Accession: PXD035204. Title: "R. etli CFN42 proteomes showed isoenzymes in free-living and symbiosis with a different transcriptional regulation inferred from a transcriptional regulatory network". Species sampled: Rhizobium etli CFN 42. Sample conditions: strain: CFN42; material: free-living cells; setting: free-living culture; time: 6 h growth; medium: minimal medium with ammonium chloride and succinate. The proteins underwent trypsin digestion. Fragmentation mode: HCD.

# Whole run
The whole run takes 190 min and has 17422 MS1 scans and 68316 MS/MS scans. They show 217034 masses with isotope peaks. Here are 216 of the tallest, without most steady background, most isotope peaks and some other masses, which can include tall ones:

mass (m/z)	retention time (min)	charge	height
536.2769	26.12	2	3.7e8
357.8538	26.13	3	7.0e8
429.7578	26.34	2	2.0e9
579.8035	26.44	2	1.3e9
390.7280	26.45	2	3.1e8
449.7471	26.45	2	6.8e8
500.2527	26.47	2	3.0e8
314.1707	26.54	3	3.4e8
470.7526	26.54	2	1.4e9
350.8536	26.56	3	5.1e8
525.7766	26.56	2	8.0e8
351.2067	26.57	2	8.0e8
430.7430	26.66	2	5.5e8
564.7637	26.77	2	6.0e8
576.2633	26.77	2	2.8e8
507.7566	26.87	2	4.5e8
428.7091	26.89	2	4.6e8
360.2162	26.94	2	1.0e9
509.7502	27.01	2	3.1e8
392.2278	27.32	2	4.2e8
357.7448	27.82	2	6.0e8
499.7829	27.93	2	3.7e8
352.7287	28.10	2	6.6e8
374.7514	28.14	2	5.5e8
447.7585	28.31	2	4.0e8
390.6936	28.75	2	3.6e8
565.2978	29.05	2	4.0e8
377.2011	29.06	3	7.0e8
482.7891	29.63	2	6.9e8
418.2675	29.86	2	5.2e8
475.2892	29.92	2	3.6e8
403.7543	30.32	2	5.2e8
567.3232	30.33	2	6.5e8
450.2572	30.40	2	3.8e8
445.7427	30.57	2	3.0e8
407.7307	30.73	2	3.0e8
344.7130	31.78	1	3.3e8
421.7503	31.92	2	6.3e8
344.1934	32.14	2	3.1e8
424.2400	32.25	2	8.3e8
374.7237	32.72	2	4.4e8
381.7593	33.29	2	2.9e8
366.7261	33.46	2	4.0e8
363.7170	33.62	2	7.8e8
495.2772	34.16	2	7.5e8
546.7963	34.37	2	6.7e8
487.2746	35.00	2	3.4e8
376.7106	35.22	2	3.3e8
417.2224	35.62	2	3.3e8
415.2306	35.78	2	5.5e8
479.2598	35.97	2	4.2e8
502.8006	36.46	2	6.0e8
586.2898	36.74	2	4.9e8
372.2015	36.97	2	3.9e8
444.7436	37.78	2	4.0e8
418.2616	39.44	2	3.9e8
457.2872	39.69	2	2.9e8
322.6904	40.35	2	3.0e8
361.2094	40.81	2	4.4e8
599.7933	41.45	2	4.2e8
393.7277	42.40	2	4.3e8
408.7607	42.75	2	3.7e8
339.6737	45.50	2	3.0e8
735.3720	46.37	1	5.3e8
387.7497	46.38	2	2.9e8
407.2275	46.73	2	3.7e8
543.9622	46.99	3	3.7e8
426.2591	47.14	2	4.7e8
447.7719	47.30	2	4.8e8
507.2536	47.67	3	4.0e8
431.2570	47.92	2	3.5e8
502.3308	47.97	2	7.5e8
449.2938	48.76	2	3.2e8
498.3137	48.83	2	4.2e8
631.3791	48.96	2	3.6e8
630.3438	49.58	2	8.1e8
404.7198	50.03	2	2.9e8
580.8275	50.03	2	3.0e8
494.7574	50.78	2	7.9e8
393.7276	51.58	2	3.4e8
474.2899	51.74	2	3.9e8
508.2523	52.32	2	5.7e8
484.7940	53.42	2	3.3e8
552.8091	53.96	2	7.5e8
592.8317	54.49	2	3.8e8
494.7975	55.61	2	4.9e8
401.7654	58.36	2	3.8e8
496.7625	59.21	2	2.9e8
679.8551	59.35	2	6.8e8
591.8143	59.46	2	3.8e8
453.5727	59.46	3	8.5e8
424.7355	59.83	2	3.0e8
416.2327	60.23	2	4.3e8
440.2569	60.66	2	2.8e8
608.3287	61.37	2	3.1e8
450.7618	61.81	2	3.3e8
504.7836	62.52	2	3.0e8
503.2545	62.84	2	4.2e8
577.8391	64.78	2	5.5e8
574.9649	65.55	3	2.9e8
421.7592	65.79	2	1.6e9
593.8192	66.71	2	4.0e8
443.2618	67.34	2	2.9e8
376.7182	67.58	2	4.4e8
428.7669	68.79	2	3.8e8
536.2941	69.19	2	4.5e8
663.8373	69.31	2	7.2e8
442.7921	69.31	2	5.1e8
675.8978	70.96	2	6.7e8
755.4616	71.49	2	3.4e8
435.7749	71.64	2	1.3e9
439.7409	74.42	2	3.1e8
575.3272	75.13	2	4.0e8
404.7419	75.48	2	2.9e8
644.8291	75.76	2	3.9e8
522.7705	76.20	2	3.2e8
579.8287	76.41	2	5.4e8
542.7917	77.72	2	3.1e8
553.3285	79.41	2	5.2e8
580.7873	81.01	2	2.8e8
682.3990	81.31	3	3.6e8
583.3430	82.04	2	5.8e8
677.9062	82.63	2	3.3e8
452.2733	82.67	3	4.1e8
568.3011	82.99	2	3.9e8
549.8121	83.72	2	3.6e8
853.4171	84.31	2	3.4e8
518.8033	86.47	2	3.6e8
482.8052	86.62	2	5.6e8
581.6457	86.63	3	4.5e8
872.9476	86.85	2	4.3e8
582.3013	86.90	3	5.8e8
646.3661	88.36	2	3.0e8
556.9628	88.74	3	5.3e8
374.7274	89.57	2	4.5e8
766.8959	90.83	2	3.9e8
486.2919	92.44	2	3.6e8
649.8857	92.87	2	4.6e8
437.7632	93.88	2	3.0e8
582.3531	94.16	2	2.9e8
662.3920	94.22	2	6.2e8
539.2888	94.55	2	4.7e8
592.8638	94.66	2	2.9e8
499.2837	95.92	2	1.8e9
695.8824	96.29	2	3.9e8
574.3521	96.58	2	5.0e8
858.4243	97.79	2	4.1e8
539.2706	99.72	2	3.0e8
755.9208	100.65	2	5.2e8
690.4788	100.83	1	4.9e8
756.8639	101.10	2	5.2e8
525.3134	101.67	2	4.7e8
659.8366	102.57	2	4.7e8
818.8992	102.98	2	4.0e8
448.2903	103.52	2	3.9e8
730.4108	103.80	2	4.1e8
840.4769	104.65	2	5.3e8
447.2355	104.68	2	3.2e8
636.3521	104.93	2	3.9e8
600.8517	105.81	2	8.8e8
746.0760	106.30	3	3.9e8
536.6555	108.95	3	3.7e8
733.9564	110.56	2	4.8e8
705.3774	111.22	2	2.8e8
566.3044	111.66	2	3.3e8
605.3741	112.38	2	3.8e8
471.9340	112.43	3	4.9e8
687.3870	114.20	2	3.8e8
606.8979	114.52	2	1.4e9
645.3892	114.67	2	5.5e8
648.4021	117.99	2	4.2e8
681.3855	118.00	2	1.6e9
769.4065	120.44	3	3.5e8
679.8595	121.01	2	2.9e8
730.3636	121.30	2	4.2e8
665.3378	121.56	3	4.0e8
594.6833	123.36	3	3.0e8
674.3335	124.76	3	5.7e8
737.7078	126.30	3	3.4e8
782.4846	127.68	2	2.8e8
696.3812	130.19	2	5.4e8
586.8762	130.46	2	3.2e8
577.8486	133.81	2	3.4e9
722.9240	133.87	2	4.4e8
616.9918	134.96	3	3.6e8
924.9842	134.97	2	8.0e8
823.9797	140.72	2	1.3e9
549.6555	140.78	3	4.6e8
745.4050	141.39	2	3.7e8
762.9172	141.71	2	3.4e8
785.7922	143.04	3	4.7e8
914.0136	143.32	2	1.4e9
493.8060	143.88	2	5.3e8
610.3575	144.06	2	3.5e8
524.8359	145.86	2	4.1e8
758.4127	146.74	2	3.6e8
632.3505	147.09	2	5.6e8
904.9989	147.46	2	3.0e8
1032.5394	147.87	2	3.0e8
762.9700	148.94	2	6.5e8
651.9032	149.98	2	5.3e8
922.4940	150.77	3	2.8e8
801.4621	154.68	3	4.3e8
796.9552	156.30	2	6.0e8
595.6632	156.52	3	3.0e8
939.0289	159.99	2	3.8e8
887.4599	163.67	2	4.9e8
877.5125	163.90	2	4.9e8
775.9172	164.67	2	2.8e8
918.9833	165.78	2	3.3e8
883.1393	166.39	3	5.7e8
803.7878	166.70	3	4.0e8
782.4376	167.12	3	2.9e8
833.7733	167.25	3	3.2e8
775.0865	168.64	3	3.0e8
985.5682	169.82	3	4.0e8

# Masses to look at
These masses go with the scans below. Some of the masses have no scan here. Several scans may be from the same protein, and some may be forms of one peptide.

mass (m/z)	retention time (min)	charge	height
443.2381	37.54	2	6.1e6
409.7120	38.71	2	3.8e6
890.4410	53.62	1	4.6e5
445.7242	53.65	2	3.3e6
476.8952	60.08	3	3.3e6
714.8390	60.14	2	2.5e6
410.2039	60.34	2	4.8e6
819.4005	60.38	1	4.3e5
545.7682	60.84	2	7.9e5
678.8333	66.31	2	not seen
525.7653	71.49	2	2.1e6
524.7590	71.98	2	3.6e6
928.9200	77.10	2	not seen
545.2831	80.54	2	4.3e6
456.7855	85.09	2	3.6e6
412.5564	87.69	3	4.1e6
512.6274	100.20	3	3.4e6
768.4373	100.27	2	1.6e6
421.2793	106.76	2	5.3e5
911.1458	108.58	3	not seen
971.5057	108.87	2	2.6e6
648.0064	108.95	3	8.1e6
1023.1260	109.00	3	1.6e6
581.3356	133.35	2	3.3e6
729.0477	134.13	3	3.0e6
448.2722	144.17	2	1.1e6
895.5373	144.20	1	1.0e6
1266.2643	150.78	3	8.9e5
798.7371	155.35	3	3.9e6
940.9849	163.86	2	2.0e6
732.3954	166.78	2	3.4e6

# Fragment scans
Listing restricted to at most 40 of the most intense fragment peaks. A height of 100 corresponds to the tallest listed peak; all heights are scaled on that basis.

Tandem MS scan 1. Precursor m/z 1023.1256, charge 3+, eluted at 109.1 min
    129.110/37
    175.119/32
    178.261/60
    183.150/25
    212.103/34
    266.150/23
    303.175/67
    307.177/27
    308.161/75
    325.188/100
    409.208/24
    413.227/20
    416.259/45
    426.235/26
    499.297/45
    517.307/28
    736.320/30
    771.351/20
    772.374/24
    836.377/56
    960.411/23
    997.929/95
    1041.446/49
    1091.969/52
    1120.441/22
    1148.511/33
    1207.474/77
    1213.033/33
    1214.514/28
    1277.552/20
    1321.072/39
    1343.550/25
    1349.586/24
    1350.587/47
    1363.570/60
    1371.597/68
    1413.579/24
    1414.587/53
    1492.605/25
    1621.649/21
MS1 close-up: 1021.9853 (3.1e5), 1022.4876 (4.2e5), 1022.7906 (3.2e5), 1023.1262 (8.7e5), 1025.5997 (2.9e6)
Sequence: NPITSEEITSPLYEEGVSC[+57.0215]SHC[+57.0215]YHTR as its M+1 isotope
Estimated confidence: 99%
From: tRNA uridine(34) hydroxylase (trhO, Q2K443)
What each peak is: 175.12: y1, 212.10: b2, 307.18: b3-H2O, 308.16: b3-NH3, 325.19: b3, 409.21: b4-NH3, 413.23: y3, 426.24: b4, 736.32: y5, 771.35: b7, 960.41: y7, 997.93: y16++, 1041.45: y17++, 1091.97: y18++, 1120.44: y8, 1148.51: y19++, 1207.47: y9, 1213.03: y20++, 1277.55: y21++, 1321.07: y22++, 1363.57: y11, 1371.60: y23++, 1492.61: y12, 1621.65: y13

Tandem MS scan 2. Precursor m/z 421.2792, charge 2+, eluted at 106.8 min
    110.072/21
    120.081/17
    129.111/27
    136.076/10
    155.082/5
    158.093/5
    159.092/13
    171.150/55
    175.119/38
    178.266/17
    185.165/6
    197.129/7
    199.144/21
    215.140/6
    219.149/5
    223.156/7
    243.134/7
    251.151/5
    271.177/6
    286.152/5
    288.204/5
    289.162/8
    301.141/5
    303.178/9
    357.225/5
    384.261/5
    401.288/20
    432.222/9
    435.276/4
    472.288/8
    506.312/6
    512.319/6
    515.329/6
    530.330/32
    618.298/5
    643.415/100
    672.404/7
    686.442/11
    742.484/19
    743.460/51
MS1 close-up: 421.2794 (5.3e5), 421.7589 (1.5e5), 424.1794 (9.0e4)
Sequence: VVIELIR
Estimated confidence: 99%
From: Probable transcriptional regulator protein, ROK/CRP family (RHE_PE00388, Q2K129)
What each peak is: 158.09: y1-NH3, 171.15: a2, 175.12: y1, 199.14: b2, 215.14: internal IE-CO, 243.13: internal IE, 271.18: y2-NH3, 288.20: y2, 384.26: y3-NH3, 401.29: y3, 512.32: y4-H2O, 530.33: y4, 643.42: y5, 742.48: y6

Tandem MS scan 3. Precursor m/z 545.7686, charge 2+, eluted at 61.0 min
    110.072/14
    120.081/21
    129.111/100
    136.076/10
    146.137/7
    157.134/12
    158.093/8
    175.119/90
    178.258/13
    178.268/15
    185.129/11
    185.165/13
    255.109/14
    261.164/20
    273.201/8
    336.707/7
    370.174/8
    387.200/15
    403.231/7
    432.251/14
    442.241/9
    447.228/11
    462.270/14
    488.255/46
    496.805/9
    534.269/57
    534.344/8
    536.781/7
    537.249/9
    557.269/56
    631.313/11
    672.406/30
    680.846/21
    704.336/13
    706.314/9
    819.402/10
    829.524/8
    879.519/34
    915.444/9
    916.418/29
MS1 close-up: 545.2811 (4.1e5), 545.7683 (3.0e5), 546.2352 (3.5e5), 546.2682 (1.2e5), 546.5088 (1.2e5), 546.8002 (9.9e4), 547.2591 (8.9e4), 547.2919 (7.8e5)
Sequence: DRLGDFPDR
Estimated confidence: 99%
From: Dual-specificity RNA methyltransferase RlmN (rlmN, Q2K3B1)
What each peak is: 120.08: immonium F, 158.09: y1-NH3, 175.12: y1, 255.11: b2-NH3, 370.17: y3-NH3, 387.20: y3, 442.24: b4, 488.26: y8++, 534.27: y4, 557.27: b5, 704.34: b6, 706.31: y6, 819.40: y7, 916.42: b8

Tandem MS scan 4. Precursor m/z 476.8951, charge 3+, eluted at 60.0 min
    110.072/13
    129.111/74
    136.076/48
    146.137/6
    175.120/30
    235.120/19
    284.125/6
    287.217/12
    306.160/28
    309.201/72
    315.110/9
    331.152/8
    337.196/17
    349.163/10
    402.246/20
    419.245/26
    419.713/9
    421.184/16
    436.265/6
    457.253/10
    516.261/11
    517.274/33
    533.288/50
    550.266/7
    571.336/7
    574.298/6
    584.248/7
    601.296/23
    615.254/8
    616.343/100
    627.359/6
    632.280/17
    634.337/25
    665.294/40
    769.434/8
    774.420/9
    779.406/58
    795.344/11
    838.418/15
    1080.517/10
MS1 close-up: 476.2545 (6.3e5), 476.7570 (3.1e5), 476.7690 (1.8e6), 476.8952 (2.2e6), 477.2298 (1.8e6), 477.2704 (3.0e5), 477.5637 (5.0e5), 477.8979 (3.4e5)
Sequence: NPHPGEYTNIMR
Estimated confidence: 99%
From: Glucosyltransferase protein (RHE_CH01521, Q2KA12)
What each peak is: 110.07: immonium H, 136.08: immonium Y, 175.12: y1, 284.13: internal PGE, 306.16: y2, 331.15: b3-H2O, 349.16: b3, 419.25: y3, 421.18: internal HPGE, 516.26: y4-NH3, 533.29: y4, 615.25: b6-NH3, 632.28: b6, 634.34: y5, 795.34: b7, 1080.52: y9

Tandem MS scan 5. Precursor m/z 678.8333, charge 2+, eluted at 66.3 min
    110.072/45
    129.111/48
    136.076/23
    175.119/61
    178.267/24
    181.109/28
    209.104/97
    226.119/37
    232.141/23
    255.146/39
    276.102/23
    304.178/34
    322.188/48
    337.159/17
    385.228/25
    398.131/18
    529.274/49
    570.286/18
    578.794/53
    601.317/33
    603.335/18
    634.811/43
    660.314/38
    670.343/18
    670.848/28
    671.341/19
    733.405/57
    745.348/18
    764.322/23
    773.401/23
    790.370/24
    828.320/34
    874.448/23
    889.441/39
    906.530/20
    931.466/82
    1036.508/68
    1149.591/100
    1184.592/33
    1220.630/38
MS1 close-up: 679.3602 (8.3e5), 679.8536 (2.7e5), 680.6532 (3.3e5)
Sequence: EAPQGTIMPAEGR
Estimated confidence: 99%
From: Dual-specificity RNA methyltransferase RlmN (rlmN, Q2K3B1)
What each peak is: 175.12: y1, 232.14: y2, 529.27: y5, 570.29: y11-NH3++, 578.79: y11++, 660.31: y6, 773.40: y7, 874.45: y8, 931.47: y9
Probably co-isolated: HALFVENSVEGR, 2+, precursor 679.35. Ions: 209.10: b2, 322.19: b3, 790.37: y7, 889.44: y8, 1036.51: y9, 1149.59: y10, 1220.63: y11

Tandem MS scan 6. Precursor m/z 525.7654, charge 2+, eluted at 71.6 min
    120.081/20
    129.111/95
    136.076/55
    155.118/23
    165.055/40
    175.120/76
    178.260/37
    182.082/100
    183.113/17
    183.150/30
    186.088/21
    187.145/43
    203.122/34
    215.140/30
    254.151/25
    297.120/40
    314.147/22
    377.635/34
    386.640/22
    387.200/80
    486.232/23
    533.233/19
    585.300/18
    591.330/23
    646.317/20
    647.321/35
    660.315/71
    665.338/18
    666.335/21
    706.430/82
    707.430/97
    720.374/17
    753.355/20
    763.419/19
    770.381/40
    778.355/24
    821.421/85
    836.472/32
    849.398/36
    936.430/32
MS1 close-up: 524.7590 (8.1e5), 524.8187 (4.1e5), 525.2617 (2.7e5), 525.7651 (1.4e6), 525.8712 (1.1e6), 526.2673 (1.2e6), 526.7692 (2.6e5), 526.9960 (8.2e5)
Sequence: LSAMLDDAGR as its M+2 isotope
Estimated confidence: 60%
From: Glucosyltransferase protein (RHE_CH01521, Q2KA12), if the peptide is right
What each peak is: 175.12: y1, 183.11: b2-H2O, 254.15: b3-H2O, 533.23: y5, 646.32: y6, 647.32: y6 isotope

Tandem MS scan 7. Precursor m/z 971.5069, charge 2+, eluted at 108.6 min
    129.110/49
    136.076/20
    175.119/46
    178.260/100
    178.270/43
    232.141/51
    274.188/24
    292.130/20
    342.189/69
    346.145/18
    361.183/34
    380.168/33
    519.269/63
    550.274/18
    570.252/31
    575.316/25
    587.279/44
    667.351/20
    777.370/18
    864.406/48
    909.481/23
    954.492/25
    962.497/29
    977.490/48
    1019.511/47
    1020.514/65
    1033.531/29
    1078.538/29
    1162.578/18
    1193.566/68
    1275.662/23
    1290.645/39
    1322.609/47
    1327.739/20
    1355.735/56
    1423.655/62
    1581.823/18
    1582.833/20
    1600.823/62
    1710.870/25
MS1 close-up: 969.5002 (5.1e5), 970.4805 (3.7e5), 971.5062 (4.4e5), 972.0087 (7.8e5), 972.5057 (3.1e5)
Sequence: GAGRPVEIEAVYIPEEGR
Estimated confidence: 99%
From: Dual-specificity RNA methyltransferase RlmN (rlmN, Q2K3B1)
What each peak is: 136.08: immonium Y, 175.12: y1, 232.14: y2, 342.19: b4, 361.18: y3, 570.25: y5-NH3, 587.28: y5, 667.35: b7, 909.48: b9, 962.50: y8, 1033.53: y9, 1162.58: y10, 1275.66: y11, 1327.74: a13, 1355.74: b13, 1581.82: b15, 1582.83: b15 isotope, 1600.82: y14, 1710.87: b16

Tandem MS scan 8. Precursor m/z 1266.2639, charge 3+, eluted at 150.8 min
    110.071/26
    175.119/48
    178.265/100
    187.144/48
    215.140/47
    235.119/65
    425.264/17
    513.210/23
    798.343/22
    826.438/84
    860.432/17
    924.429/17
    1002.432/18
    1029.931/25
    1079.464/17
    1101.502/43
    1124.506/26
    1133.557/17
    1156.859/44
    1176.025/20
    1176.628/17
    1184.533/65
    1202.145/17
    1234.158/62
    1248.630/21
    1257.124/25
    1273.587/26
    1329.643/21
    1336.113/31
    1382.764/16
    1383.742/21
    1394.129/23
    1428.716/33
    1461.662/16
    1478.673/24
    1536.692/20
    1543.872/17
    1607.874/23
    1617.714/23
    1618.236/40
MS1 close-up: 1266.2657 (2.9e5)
Sequence: TILPHYDGIDGFVPIVHDQGC[+57.0215]GMSSTGDGMNVLHR as its M+1 isotope
Estimated confidence: 90%
From: Probable altronate hydrolase protein (RHE_CH00495, Q2KCX0)
What each peak is: 110.07: immonium H, 175.12: y1, 187.14: a2, 215.14: b2, 235.12: internal PH, 425.26: y3, 513.21: internal PHYD, 826.44: y7, 924.43: y8-NH3, 1029.93: y19++, 1079.46: y20++, 1156.86: y32+++, 1176.03: y22-NH3++, 1184.53: y22++, 1273.59: y12, 1329.64: b12, 1336.11: y25++, 1428.72: b13, 1461.66: y14, 1478.67: y28++, 1617.71: y30++

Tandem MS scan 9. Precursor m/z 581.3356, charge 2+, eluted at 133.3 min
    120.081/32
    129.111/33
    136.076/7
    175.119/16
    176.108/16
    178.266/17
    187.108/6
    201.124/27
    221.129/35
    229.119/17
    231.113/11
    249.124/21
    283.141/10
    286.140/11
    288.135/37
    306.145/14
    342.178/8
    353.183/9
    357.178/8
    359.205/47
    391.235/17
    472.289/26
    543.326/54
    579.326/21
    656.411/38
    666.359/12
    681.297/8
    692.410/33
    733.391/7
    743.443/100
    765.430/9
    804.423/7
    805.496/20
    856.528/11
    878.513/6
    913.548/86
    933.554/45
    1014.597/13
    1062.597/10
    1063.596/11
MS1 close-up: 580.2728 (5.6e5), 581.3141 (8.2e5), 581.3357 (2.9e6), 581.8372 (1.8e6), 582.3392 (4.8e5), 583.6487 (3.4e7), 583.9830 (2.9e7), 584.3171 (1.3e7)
Sequence: FTGLSLAIPSR
Estimated confidence: 99%
From: tRNA modification GTPase MnmE (mnmE, Q2K2S0)
What each peak is: 120.08: immonium F, 175.12: y1, 201.12: internal LS, 221.13: a2, 231.11: b2-H2O, 249.12: b2, 288.14: b3-H2O, 306.15: b3, 342.18: y3-NH3, 359.21: y3, 472.29: y4, 543.33: y5, 656.41: y6, 743.44: y7, 856.53: y8, 913.55: y9, 1014.60: y10

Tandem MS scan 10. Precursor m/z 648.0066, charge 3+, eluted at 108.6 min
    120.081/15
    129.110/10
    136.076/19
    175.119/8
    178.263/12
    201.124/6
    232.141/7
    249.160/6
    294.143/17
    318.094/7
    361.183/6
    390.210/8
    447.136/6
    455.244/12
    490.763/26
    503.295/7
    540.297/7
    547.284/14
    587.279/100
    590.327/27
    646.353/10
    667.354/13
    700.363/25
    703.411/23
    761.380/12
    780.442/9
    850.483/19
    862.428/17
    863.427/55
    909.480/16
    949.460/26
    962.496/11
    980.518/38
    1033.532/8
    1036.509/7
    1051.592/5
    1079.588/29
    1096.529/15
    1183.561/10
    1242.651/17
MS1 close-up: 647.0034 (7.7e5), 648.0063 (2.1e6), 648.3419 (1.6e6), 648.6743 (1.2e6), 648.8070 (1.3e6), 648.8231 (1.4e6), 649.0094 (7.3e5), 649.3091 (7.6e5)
Same neutral mass as scan 7, at another charge and at about the same time. The peaks in common include scan 7's b7, b9, y1, y2, y3, y5, y8 and y9.
Sequence: GAGRPVEIEAVYIPEEGR
Estimated confidence: 99%
From: Dual-specificity RNA methyltransferase RlmN (rlmN, Q2K3B1)
What each peak is: 136.08: immonium Y, 175.12: y1, 232.14: y2, 294.14: y5++, 361.18: y3, 455.24: b9++, 490.76: b10++, 540.30: b11++, 587.28: y5, 667.35: b7, 700.36: y6, 780.44: b8, 863.43: y7, 909.48: b9, 962.50: y8, 980.52: b10, 1033.53: y9, 1051.59: a11, 1079.59: b11, 1242.65: b12
Probably co-isolated: SDDEFLSLSQR, 2+, precursor 648.81. Ions: 318.09: b3, 390.21: y3, 447.14: b4, 503.30: y4, 590.33: y5, 703.41: y6, 850.48: y7

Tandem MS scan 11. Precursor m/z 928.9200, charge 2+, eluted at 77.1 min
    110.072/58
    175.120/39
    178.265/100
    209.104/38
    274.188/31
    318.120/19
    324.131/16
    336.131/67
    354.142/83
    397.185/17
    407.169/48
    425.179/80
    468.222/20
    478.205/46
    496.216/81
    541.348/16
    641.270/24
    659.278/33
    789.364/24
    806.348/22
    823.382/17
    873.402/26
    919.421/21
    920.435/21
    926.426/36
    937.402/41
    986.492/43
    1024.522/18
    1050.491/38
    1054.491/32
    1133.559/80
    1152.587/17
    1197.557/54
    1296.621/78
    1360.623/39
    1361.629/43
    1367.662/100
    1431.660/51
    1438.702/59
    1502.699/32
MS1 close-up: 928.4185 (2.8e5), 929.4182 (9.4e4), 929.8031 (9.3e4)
Sequence: none found

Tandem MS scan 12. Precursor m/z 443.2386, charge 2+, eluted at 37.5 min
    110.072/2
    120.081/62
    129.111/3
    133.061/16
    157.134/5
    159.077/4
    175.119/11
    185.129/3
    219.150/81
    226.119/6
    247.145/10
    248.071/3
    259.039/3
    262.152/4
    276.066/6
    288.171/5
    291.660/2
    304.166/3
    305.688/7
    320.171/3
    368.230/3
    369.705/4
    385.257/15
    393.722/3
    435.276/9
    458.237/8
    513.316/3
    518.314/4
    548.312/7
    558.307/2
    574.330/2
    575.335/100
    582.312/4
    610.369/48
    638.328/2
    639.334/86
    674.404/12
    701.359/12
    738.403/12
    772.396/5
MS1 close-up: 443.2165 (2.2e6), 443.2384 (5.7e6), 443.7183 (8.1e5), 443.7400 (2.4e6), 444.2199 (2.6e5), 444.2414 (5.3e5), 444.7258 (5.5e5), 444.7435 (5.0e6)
Sequence: LAGSVPADR
Estimated confidence: 35%
From: tRNA modification GTPase MnmE (mnmE, Q2K2S0), if the peptide is right
What each peak is: 157.13: a2, 175.12: y1, 185.13: b2, 458.24: y4, 701.36: y7, 772.40: y8

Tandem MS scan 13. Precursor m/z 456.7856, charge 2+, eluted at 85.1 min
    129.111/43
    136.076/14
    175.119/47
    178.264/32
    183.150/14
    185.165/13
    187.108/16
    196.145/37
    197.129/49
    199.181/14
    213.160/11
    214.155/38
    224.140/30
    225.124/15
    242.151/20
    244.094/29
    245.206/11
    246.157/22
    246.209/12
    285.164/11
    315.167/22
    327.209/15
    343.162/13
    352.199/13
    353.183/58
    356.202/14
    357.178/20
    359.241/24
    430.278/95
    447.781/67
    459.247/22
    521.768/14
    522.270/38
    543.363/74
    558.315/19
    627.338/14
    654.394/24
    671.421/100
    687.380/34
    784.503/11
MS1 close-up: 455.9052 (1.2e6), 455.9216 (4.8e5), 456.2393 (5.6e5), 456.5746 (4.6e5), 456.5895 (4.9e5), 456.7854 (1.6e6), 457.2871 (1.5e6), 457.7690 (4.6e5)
Sequence: QLQIALAR
Estimated confidence: 99%
From: tRNA uridine(34) hydroxylase (trhO, Q2K443)
What each peak is: 175.12: y1, 214.16: a2, 224.14: b2-H2O, 225.12: b2-NH3, 242.15: b2, 246.16: y2, 352.20: b3-H2O, 353.18: b3-NH3, 359.24: y3, 430.28: y4, 447.78: precursor-H2O++, 543.36: y5, 654.39: y6-NH3, 671.42: y6, 784.50: y7

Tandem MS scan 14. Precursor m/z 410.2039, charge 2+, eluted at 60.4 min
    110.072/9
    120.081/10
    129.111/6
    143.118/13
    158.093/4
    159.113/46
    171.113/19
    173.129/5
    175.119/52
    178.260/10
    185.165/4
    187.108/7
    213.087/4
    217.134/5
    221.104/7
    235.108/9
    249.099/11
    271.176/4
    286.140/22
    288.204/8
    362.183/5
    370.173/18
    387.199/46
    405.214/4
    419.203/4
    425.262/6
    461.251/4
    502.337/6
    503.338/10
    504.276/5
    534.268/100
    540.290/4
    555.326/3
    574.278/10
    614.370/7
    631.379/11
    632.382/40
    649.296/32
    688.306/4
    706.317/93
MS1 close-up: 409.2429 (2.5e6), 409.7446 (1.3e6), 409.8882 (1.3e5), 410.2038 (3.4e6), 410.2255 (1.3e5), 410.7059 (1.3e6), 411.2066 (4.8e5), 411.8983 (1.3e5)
Relative to scan 3, this peptide measures about 271.13 Da lighter. Recurring here: scan 3's y1, y3, y4 and y6. Moved by the same mass: scan 3's b4 to 171.11 (b2 here), b5 to 286.14 (b3 here).
Sequence: LGDFPDR
Estimated confidence: 99%
From: Dual-specificity RNA methyltransferase RlmN (rlmN, Q2K3B1)
What each peak is: 120.08: immonium F, 143.12: a2, 158.09: y1-NH3, 171.11: b2, 175.12: y1, 213.09: internal PD, 286.14: b3, 370.17: y3-NH3, 387.20: y3, 534.27: y4, 649.30: y5, 688.31: y6-H2O, 706.32: y6

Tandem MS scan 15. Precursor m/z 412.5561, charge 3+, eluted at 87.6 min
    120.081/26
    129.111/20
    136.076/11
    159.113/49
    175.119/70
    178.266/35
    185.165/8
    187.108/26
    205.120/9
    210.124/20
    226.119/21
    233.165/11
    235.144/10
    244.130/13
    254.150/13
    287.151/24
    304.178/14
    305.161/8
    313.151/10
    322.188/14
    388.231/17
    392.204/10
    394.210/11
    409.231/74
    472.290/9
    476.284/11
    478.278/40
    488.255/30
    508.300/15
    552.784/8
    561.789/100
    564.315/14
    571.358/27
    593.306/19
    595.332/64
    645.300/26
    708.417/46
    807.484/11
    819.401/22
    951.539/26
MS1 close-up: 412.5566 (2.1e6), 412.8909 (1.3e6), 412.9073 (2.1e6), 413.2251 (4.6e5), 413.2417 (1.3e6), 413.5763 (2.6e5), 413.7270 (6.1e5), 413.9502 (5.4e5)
Sequence: LFRPEN[+0.9840]GVFR
Estimated confidence: 99%
From: Glucosyltransferase protein (RHE_CH01521, Q2KA12)
What each peak is: 120.08: immonium F, 175.12: y1, 233.17: a2, 304.18: y2-H2O, 305.16: y2-NH3, 322.19: y2, 478.28: y4, 488.26: y8++, 552.78: y9-H2O++, 561.79: y9++, 593.31: y5, 819.40: y7

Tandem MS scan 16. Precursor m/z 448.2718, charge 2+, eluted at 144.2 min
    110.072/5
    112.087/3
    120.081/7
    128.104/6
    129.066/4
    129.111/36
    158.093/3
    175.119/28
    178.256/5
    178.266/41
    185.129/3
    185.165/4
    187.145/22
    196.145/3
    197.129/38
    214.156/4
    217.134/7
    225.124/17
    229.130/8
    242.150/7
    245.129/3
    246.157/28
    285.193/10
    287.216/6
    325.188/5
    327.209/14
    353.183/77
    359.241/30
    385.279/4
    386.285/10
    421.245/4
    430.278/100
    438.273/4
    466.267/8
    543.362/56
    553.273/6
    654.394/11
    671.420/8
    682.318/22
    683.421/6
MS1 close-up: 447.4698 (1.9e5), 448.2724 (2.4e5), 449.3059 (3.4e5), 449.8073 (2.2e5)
Compared with scan 13, this peptide measures about 17.03 Da lighter. Shared peaks include scan 13's y1, y2, y3, y4, y5 and y6. Moved by the same mass: scan 13's b2 to 225.12.
Sequence: [-17.0265]-QLQIALAR
Estimated confidence: 99%
From: tRNA uridine(34) hydroxylase (trhO, Q2K443)
What each peak is: 112.09: immonium R-NH3, 158.09: y1-NH3, 175.12: y1, 185.13: internal IA, 197.13: a2, 214.16: internal LQ-CO, 225.12: b2, 229.13: y2-NH3, 242.15: internal LQ, 246.16: y2, 325.19: a3, 353.18: b3, 359.24: y3, 430.28: y4, 438.27: a4, 466.27: b4, 543.36: y5, 654.39: y6-NH3, 671.42: y6

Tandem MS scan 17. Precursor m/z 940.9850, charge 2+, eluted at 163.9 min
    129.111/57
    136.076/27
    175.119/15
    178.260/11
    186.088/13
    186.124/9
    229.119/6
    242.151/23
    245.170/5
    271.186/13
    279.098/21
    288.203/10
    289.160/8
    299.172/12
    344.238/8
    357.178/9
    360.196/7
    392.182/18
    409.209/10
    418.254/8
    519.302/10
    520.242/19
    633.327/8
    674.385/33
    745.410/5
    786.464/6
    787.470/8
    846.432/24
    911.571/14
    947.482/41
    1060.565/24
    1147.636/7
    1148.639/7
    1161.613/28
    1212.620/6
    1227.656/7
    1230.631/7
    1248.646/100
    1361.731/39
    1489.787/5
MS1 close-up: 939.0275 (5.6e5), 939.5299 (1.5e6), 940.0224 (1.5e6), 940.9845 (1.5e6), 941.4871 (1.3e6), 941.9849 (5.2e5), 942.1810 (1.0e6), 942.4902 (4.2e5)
Sequence: YDLQISTLTGDGLSELR
Estimated confidence: 99%
From: tRNA modification GTPase MnmE (mnmE, Q2K2S0)
What each peak is: 136.08: immonium Y, 175.12: y1, 229.12: internal DL, 242.15: internal LQ, 279.10: b2, 288.20: y2, 357.18: internal DLQ, 392.18: b3, 520.24: b4, 633.33: b5, 674.39: y6, 846.43: y8, 947.48: y9, 1060.57: y10, 1161.61: y11, 1230.63: y12-H2O, 1248.65: y12, 1361.73: y13, 1489.79: y14

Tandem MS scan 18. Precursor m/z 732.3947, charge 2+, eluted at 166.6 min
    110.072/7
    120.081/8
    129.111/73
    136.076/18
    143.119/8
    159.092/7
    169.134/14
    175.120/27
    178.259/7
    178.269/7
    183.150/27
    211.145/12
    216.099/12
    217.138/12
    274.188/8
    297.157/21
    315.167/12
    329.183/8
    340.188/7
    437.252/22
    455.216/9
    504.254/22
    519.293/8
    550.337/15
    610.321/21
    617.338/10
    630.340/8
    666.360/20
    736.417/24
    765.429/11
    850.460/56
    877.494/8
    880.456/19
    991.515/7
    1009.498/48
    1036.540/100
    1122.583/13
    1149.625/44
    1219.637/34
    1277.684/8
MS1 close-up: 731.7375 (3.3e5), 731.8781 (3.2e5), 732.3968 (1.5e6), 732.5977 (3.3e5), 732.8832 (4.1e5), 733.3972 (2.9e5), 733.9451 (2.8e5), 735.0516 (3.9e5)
Sequence: VSQLWNWIYVR
Estimated confidence: 99%
From: Dual-specificity RNA methyltransferase RlmN (rlmN, Q2K3B1)
What each peak is: 136.08: immonium Y, 159.09: immonium W, 175.12: y1, 216.10: internal SQ, 274.19: y2, 297.16: b3-H2O, 315.17: b3, 329.18: internal SQL, 437.25: y3, 550.34: y4, 736.42: y5, 850.46: y6, 1036.54: y7, 1149.63: y8, 1277.68: y9

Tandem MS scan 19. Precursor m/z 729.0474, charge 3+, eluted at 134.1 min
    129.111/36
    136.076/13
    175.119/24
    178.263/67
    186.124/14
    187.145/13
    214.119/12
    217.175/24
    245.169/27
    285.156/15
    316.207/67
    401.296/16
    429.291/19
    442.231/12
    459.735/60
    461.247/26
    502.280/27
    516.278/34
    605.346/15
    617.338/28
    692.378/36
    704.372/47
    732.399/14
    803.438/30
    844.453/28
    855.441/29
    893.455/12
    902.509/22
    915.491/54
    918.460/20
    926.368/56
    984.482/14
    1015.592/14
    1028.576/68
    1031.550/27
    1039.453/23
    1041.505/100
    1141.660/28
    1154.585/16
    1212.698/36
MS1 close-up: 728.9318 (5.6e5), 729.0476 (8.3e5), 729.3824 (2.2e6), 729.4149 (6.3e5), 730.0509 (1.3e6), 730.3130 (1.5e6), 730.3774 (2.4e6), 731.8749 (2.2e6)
Sequence: LTAMHHLNLIGEYSSVMLR
Estimated confidence: 90%
From: Glucosyltransferase protein (RHE_CH01521, Q2KA12)
What each peak is: 136.08: immonium Y, 175.12: y1, 187.15: a2, 459.74: b8++, 516.28: b9++, 605.35: y5, 692.38: y6, 855.44: y7, 918.46: b8, 984.48: y8, 1031.55: b9, 1041.51: y9, 1154.59: y10
Probably co-isolated: IADAALVAAATLSNR, 2+, precursor 728.91. Ions: 442.23: b5, 732.40: y7, 803.44: y8, 902.51: y9, 1015.59: y10

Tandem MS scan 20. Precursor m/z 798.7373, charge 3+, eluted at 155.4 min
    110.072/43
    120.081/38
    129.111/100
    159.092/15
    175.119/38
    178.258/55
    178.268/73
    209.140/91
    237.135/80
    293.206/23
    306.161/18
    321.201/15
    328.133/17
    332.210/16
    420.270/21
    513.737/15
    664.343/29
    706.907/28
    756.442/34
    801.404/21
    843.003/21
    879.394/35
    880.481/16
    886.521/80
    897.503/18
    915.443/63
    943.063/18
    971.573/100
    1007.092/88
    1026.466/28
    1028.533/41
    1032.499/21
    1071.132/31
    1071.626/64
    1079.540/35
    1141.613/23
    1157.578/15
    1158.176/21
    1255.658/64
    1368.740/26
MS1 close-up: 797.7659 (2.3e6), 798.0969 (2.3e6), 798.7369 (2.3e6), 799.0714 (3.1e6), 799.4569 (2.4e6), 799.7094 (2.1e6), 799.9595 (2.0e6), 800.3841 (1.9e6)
Sequence: HVIDEGNNFINLINHFQVDR
Estimated confidence: 99%
From: Glucosyltransferase protein (RHE_CH01521, Q2KA12)
What each peak is: 110.07: immonium H, 120.08: immonium F, 175.12: y1, 209.14: a2, 237.14: b2, 332.21: b3-H2O, 513.74: b9++, 664.34: y5, 801.40: y6, 879.39: b8, 915.44: y7, 1026.47: b9, 1028.53: y8, 1079.54: y18++, 1141.61: y9, 1255.66: y10, 1368.74: y11

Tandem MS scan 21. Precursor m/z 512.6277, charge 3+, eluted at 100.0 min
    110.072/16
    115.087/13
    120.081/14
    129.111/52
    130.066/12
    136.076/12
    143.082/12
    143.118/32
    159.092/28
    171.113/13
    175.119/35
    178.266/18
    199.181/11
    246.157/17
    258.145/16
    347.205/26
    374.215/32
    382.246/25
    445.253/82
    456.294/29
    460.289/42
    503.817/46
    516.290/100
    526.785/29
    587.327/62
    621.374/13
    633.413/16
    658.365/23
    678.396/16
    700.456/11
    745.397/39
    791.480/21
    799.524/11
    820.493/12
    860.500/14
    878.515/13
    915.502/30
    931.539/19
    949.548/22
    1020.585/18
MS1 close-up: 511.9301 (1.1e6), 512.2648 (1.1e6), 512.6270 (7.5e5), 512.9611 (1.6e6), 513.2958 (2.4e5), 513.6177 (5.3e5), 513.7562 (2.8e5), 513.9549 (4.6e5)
Sequence: SGLLLHGISAAAAQAR
Estimated confidence: 99%
From: 2-dehydro-3-deoxygalactonokinase protein (dgoK, Q2KBX1)
What each peak is: 110.07: immonium H, 115.09: internal AA-CO, 143.08: internal AA, 143.12: internal GL-CO, 171.11: internal GL, 175.12: y1, 246.16: y2, 258.15: b3, 374.22: y3, 445.25: y4, 516.29: y5, 526.79: y11++, 587.33: y6, 621.37: b6, 658.37: y7, 678.40: b7, 745.40: y8, 791.48: b8, 860.50: b9-H2O, 878.52: b9, 915.50: y10, 931.54: b10-H2O, 949.55: b10, 1020.59: b11

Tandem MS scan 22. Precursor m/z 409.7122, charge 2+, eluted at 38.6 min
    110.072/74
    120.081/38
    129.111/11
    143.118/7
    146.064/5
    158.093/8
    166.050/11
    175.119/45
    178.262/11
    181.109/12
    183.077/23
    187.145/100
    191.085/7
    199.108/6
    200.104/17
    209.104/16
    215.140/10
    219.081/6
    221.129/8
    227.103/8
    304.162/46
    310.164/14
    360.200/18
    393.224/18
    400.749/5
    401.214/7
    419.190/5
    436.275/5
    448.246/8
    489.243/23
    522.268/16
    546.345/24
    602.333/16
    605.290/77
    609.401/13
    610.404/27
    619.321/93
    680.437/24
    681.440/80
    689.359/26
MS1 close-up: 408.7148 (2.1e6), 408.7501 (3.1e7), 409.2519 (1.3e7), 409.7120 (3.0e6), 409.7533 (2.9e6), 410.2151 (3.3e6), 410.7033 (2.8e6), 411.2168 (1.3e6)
Sequence: AQPEFAR
Estimated confidence: 70%
From: tRNA uridine(34) hydroxylase (trhO, Q2K443), if the peptide is right
What each peak is: 120.08: immonium F, 158.09: y1-NH3, 175.12: y1, 183.08: b2-NH3, 200.10: b2, 310.16: y5++, 393.22: y3, 522.27: y4, 619.32: y5

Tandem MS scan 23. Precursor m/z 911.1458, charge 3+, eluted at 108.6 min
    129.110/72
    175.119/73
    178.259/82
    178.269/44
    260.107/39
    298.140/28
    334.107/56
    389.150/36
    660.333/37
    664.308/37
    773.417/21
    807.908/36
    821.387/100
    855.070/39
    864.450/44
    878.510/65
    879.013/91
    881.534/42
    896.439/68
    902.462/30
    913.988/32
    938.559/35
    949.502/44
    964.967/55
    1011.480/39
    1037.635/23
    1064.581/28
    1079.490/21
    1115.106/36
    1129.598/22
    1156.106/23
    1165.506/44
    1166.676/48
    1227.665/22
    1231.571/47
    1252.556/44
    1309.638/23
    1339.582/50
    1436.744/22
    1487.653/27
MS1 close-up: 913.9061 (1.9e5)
Sequence: not identified

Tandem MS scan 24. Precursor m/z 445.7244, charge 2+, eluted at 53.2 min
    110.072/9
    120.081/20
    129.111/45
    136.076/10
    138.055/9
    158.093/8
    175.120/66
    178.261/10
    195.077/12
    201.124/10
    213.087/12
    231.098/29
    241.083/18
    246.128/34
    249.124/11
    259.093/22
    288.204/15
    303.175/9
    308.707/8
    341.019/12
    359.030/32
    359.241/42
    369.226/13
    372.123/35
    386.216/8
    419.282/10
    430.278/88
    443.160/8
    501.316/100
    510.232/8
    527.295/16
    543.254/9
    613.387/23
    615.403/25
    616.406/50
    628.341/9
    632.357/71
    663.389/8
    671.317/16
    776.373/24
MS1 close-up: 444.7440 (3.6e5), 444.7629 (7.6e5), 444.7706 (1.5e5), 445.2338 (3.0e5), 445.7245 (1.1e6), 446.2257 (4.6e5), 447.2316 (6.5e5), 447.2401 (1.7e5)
Sequence: EEMAAALR
Estimated confidence: 99%
From: Dual-specificity RNA methyltransferase RlmN (rlmN, Q2K3B1)
What each peak is: 158.09: y1-NH3, 175.12: y1, 231.10: a2, 241.08: b2-H2O, 259.09: b2, 288.20: y2, 359.24: y3, 372.12: b3-H2O, 430.28: y4, 443.16: b4-H2O, 501.32: y5, 632.36: y6

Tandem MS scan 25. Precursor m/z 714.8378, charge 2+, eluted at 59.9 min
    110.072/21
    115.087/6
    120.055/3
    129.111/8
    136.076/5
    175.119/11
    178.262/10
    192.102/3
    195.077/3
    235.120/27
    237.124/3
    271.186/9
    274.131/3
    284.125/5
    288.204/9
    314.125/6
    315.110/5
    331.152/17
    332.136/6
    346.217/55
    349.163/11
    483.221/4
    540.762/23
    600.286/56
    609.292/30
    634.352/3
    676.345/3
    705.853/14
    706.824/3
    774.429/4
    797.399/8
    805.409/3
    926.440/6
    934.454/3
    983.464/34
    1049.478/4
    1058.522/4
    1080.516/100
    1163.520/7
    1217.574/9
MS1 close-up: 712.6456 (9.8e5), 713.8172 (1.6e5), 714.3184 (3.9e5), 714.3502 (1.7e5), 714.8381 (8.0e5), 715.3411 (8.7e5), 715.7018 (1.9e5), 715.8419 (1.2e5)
Same neutral mass as scan 4, in a different charge state and at about the same time. Recurring here: scan 4's b3, y1 and y9.
Sequence: NPHPGEYTNIMR
Estimated confidence: 99%
From: Glucosyltransferase protein (RHE_CH01521, Q2KA12)
What each peak is: 110.07: immonium H, 136.08: immonium Y, 175.12: y1, 195.08: b2-NH3, 235.12: internal PH, 284.13: internal PGE, 331.15: b3-H2O, 332.14: b3-NH3, 349.16: b3, 540.76: y9++, 600.29: y10-H2O++, 609.29: y10++, 797.40: y6, 926.44: y7, 983.46: y8, 1080.52: y9, 1217.57: y10

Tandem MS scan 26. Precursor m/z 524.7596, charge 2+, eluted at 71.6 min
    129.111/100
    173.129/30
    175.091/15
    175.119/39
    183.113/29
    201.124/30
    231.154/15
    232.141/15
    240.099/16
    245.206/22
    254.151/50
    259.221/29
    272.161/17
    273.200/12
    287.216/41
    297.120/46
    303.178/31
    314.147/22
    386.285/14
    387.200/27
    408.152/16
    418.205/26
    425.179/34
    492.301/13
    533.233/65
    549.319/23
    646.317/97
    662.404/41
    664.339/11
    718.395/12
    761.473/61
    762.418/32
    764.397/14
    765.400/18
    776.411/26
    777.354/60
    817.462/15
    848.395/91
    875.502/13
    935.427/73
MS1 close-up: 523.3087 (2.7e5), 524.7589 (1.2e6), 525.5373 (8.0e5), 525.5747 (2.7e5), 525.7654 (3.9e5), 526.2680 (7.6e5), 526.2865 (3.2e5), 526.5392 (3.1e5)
Sequence: LSAMLDDAGR
Estimated confidence: 99%
From: Glucosyltransferase protein (RHE_CH01521, Q2KA12)
What each peak is: 173.13: a2, 175.12: y1, 183.11: b2-H2O, 201.12: b2, 232.14: y2, 254.15: b3-H2O, 272.16: b3, 303.18: y3, 418.21: y4, 533.23: y5, 646.32: y6, 777.35: y7, 848.40: y8, 935.43: y9

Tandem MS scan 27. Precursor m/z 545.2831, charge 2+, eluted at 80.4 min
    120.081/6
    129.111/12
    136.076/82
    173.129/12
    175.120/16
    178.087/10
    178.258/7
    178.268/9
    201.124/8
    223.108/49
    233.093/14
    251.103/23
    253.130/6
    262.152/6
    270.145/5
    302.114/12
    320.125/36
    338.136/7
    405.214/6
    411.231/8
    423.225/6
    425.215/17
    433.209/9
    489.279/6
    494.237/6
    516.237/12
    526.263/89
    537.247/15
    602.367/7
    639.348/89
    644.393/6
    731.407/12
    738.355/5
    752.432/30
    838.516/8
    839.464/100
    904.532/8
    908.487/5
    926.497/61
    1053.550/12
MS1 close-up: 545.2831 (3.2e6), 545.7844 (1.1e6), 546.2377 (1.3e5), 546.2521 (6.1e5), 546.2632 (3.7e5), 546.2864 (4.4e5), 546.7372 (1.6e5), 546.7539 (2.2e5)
Sequence: YSSLITYSR
Estimated confidence: 99%
From: Glucosyltransferase protein (RHE_CH01521, Q2KA12)
What each peak is: 136.08: immonium Y, 173.13: internal SL-CO, 175.12: y1, 201.12: internal SL, 223.11: a2, 233.09: b2-H2O, 251.10: b2, 262.15: y2, 320.13: b3-H2O, 338.14: b3, 411.23: y7-H2O++, 425.22: y3, 433.21: b4-H2O, 526.26: y4, 639.35: y5, 752.43: y6, 839.46: y7, 908.49: y8-H2O, 926.50: y8

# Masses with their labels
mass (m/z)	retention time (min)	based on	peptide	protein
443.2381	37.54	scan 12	LAGSVPADR (only a guess)	mnmE, if the peptide is right
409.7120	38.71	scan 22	AQPEFAR (uncertain)	trhO, if the peptide is right
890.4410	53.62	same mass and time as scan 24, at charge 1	EEMAAALR	rlmN
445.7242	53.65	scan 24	EEMAAALR	rlmN
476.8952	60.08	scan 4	NPHPGEYTNIMR	Glucosyltransferase protein (Q2KA12)
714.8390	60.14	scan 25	NPHPGEYTNIMR	Glucosyltransferase protein (Q2KA12)
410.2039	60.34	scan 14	LGDFPDR	rlmN
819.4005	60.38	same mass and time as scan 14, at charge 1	LGDFPDR	rlmN
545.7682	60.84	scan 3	DRLGDFPDR	rlmN
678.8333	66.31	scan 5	EAPQGTIMPAEGR	rlmN
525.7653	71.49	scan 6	LSAMLDDAGR as its M+2 isotope (uncertain)	Glucosyltransferase protein (Q2KA12), if the peptide is right
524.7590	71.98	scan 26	LSAMLDDAGR	Glucosyltransferase protein (Q2KA12)
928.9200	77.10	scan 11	unknown	-
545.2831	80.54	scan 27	YSSLITYSR	Glucosyltransferase protein (Q2KA12)
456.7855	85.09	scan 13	QLQIALAR	trhO
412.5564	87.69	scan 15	LFRPEN[+0.9840]GVFR	Glucosyltransferase protein (Q2KA12)
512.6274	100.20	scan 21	SGLLLHGISAAAAQAR	dgoK
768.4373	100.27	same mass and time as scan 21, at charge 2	SGLLLHGISAAAAQAR	dgoK
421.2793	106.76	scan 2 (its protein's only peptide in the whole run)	VVIELIR	Probable transcriptional regulator protein, ROK/CRP family (Q2K129) (rests on one peptide)
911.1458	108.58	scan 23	unknown	-
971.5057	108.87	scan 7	GAGRPVEIEAVYIPEEGR	rlmN
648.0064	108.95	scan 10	GAGRPVEIEAVYIPEEGR	rlmN
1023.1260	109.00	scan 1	NPITSEEITSPLYEEGVSC[+57.0215]SHC[+57.0215]YHTR as its M+1 isotope	trhO
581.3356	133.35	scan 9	FTGLSLAIPSR	mnmE
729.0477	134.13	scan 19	LTAMHHLNLIGEYSSVMLR	Glucosyltransferase protein (Q2KA12)
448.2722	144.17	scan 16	[-17.0265]-QLQIALAR	trhO
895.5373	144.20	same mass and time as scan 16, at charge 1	[-17.0265]-QLQIALAR	trhO
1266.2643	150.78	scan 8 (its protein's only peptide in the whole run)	TILPHYDGIDGFVPIVHDQGC[+57.0215]GMSSTGDGMNVLHR as its M+1 isotope	Probable altronate hydrolase protein (Q2KCX0) (rests on one peptide)
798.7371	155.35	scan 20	HVIDEGNNFINLINHFQVDR	Glucosyltransferase protein (Q2KA12)
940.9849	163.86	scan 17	YDLQISTLTGDGLSELR	mnmE
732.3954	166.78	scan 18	VSQLWNWIYVR	rlmN

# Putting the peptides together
- Scans 1, 13 and 16: 2 peptides of tRNA uridine(34) hydroxylase (trhO, Q2K443). These scans cover residues 256-281 and 293-300 of its 309 residues. Scan 22 may belong here too.
- Scans 3, 5, 7, 10, 14, 18 and 24: 6 peptides of Dual-specificity RNA methyltransferase RlmN (rlmN, Q2K3B1). These scans cover residues 32-39, 52-62, 113-130 and 173-194 of its 409 residues.
- Scans 4, 15, 19, 20, 25, 26 and 27: 6 peptides of Glucosyltransferase protein (RHE_CH01521, Q2KA12). These scans cover residues 51-71, 118-137, 150-168, 181-190 and 286-295 of its 298 residues. Scan 6 may belong here too.
- Scans 9 and 17: 2 peptides of tRNA modification GTPase MnmE (mnmE, Q2K2S0). These scans cover residues 337-353 and 364-374 of its 437 residues. Scan 12 may belong here too.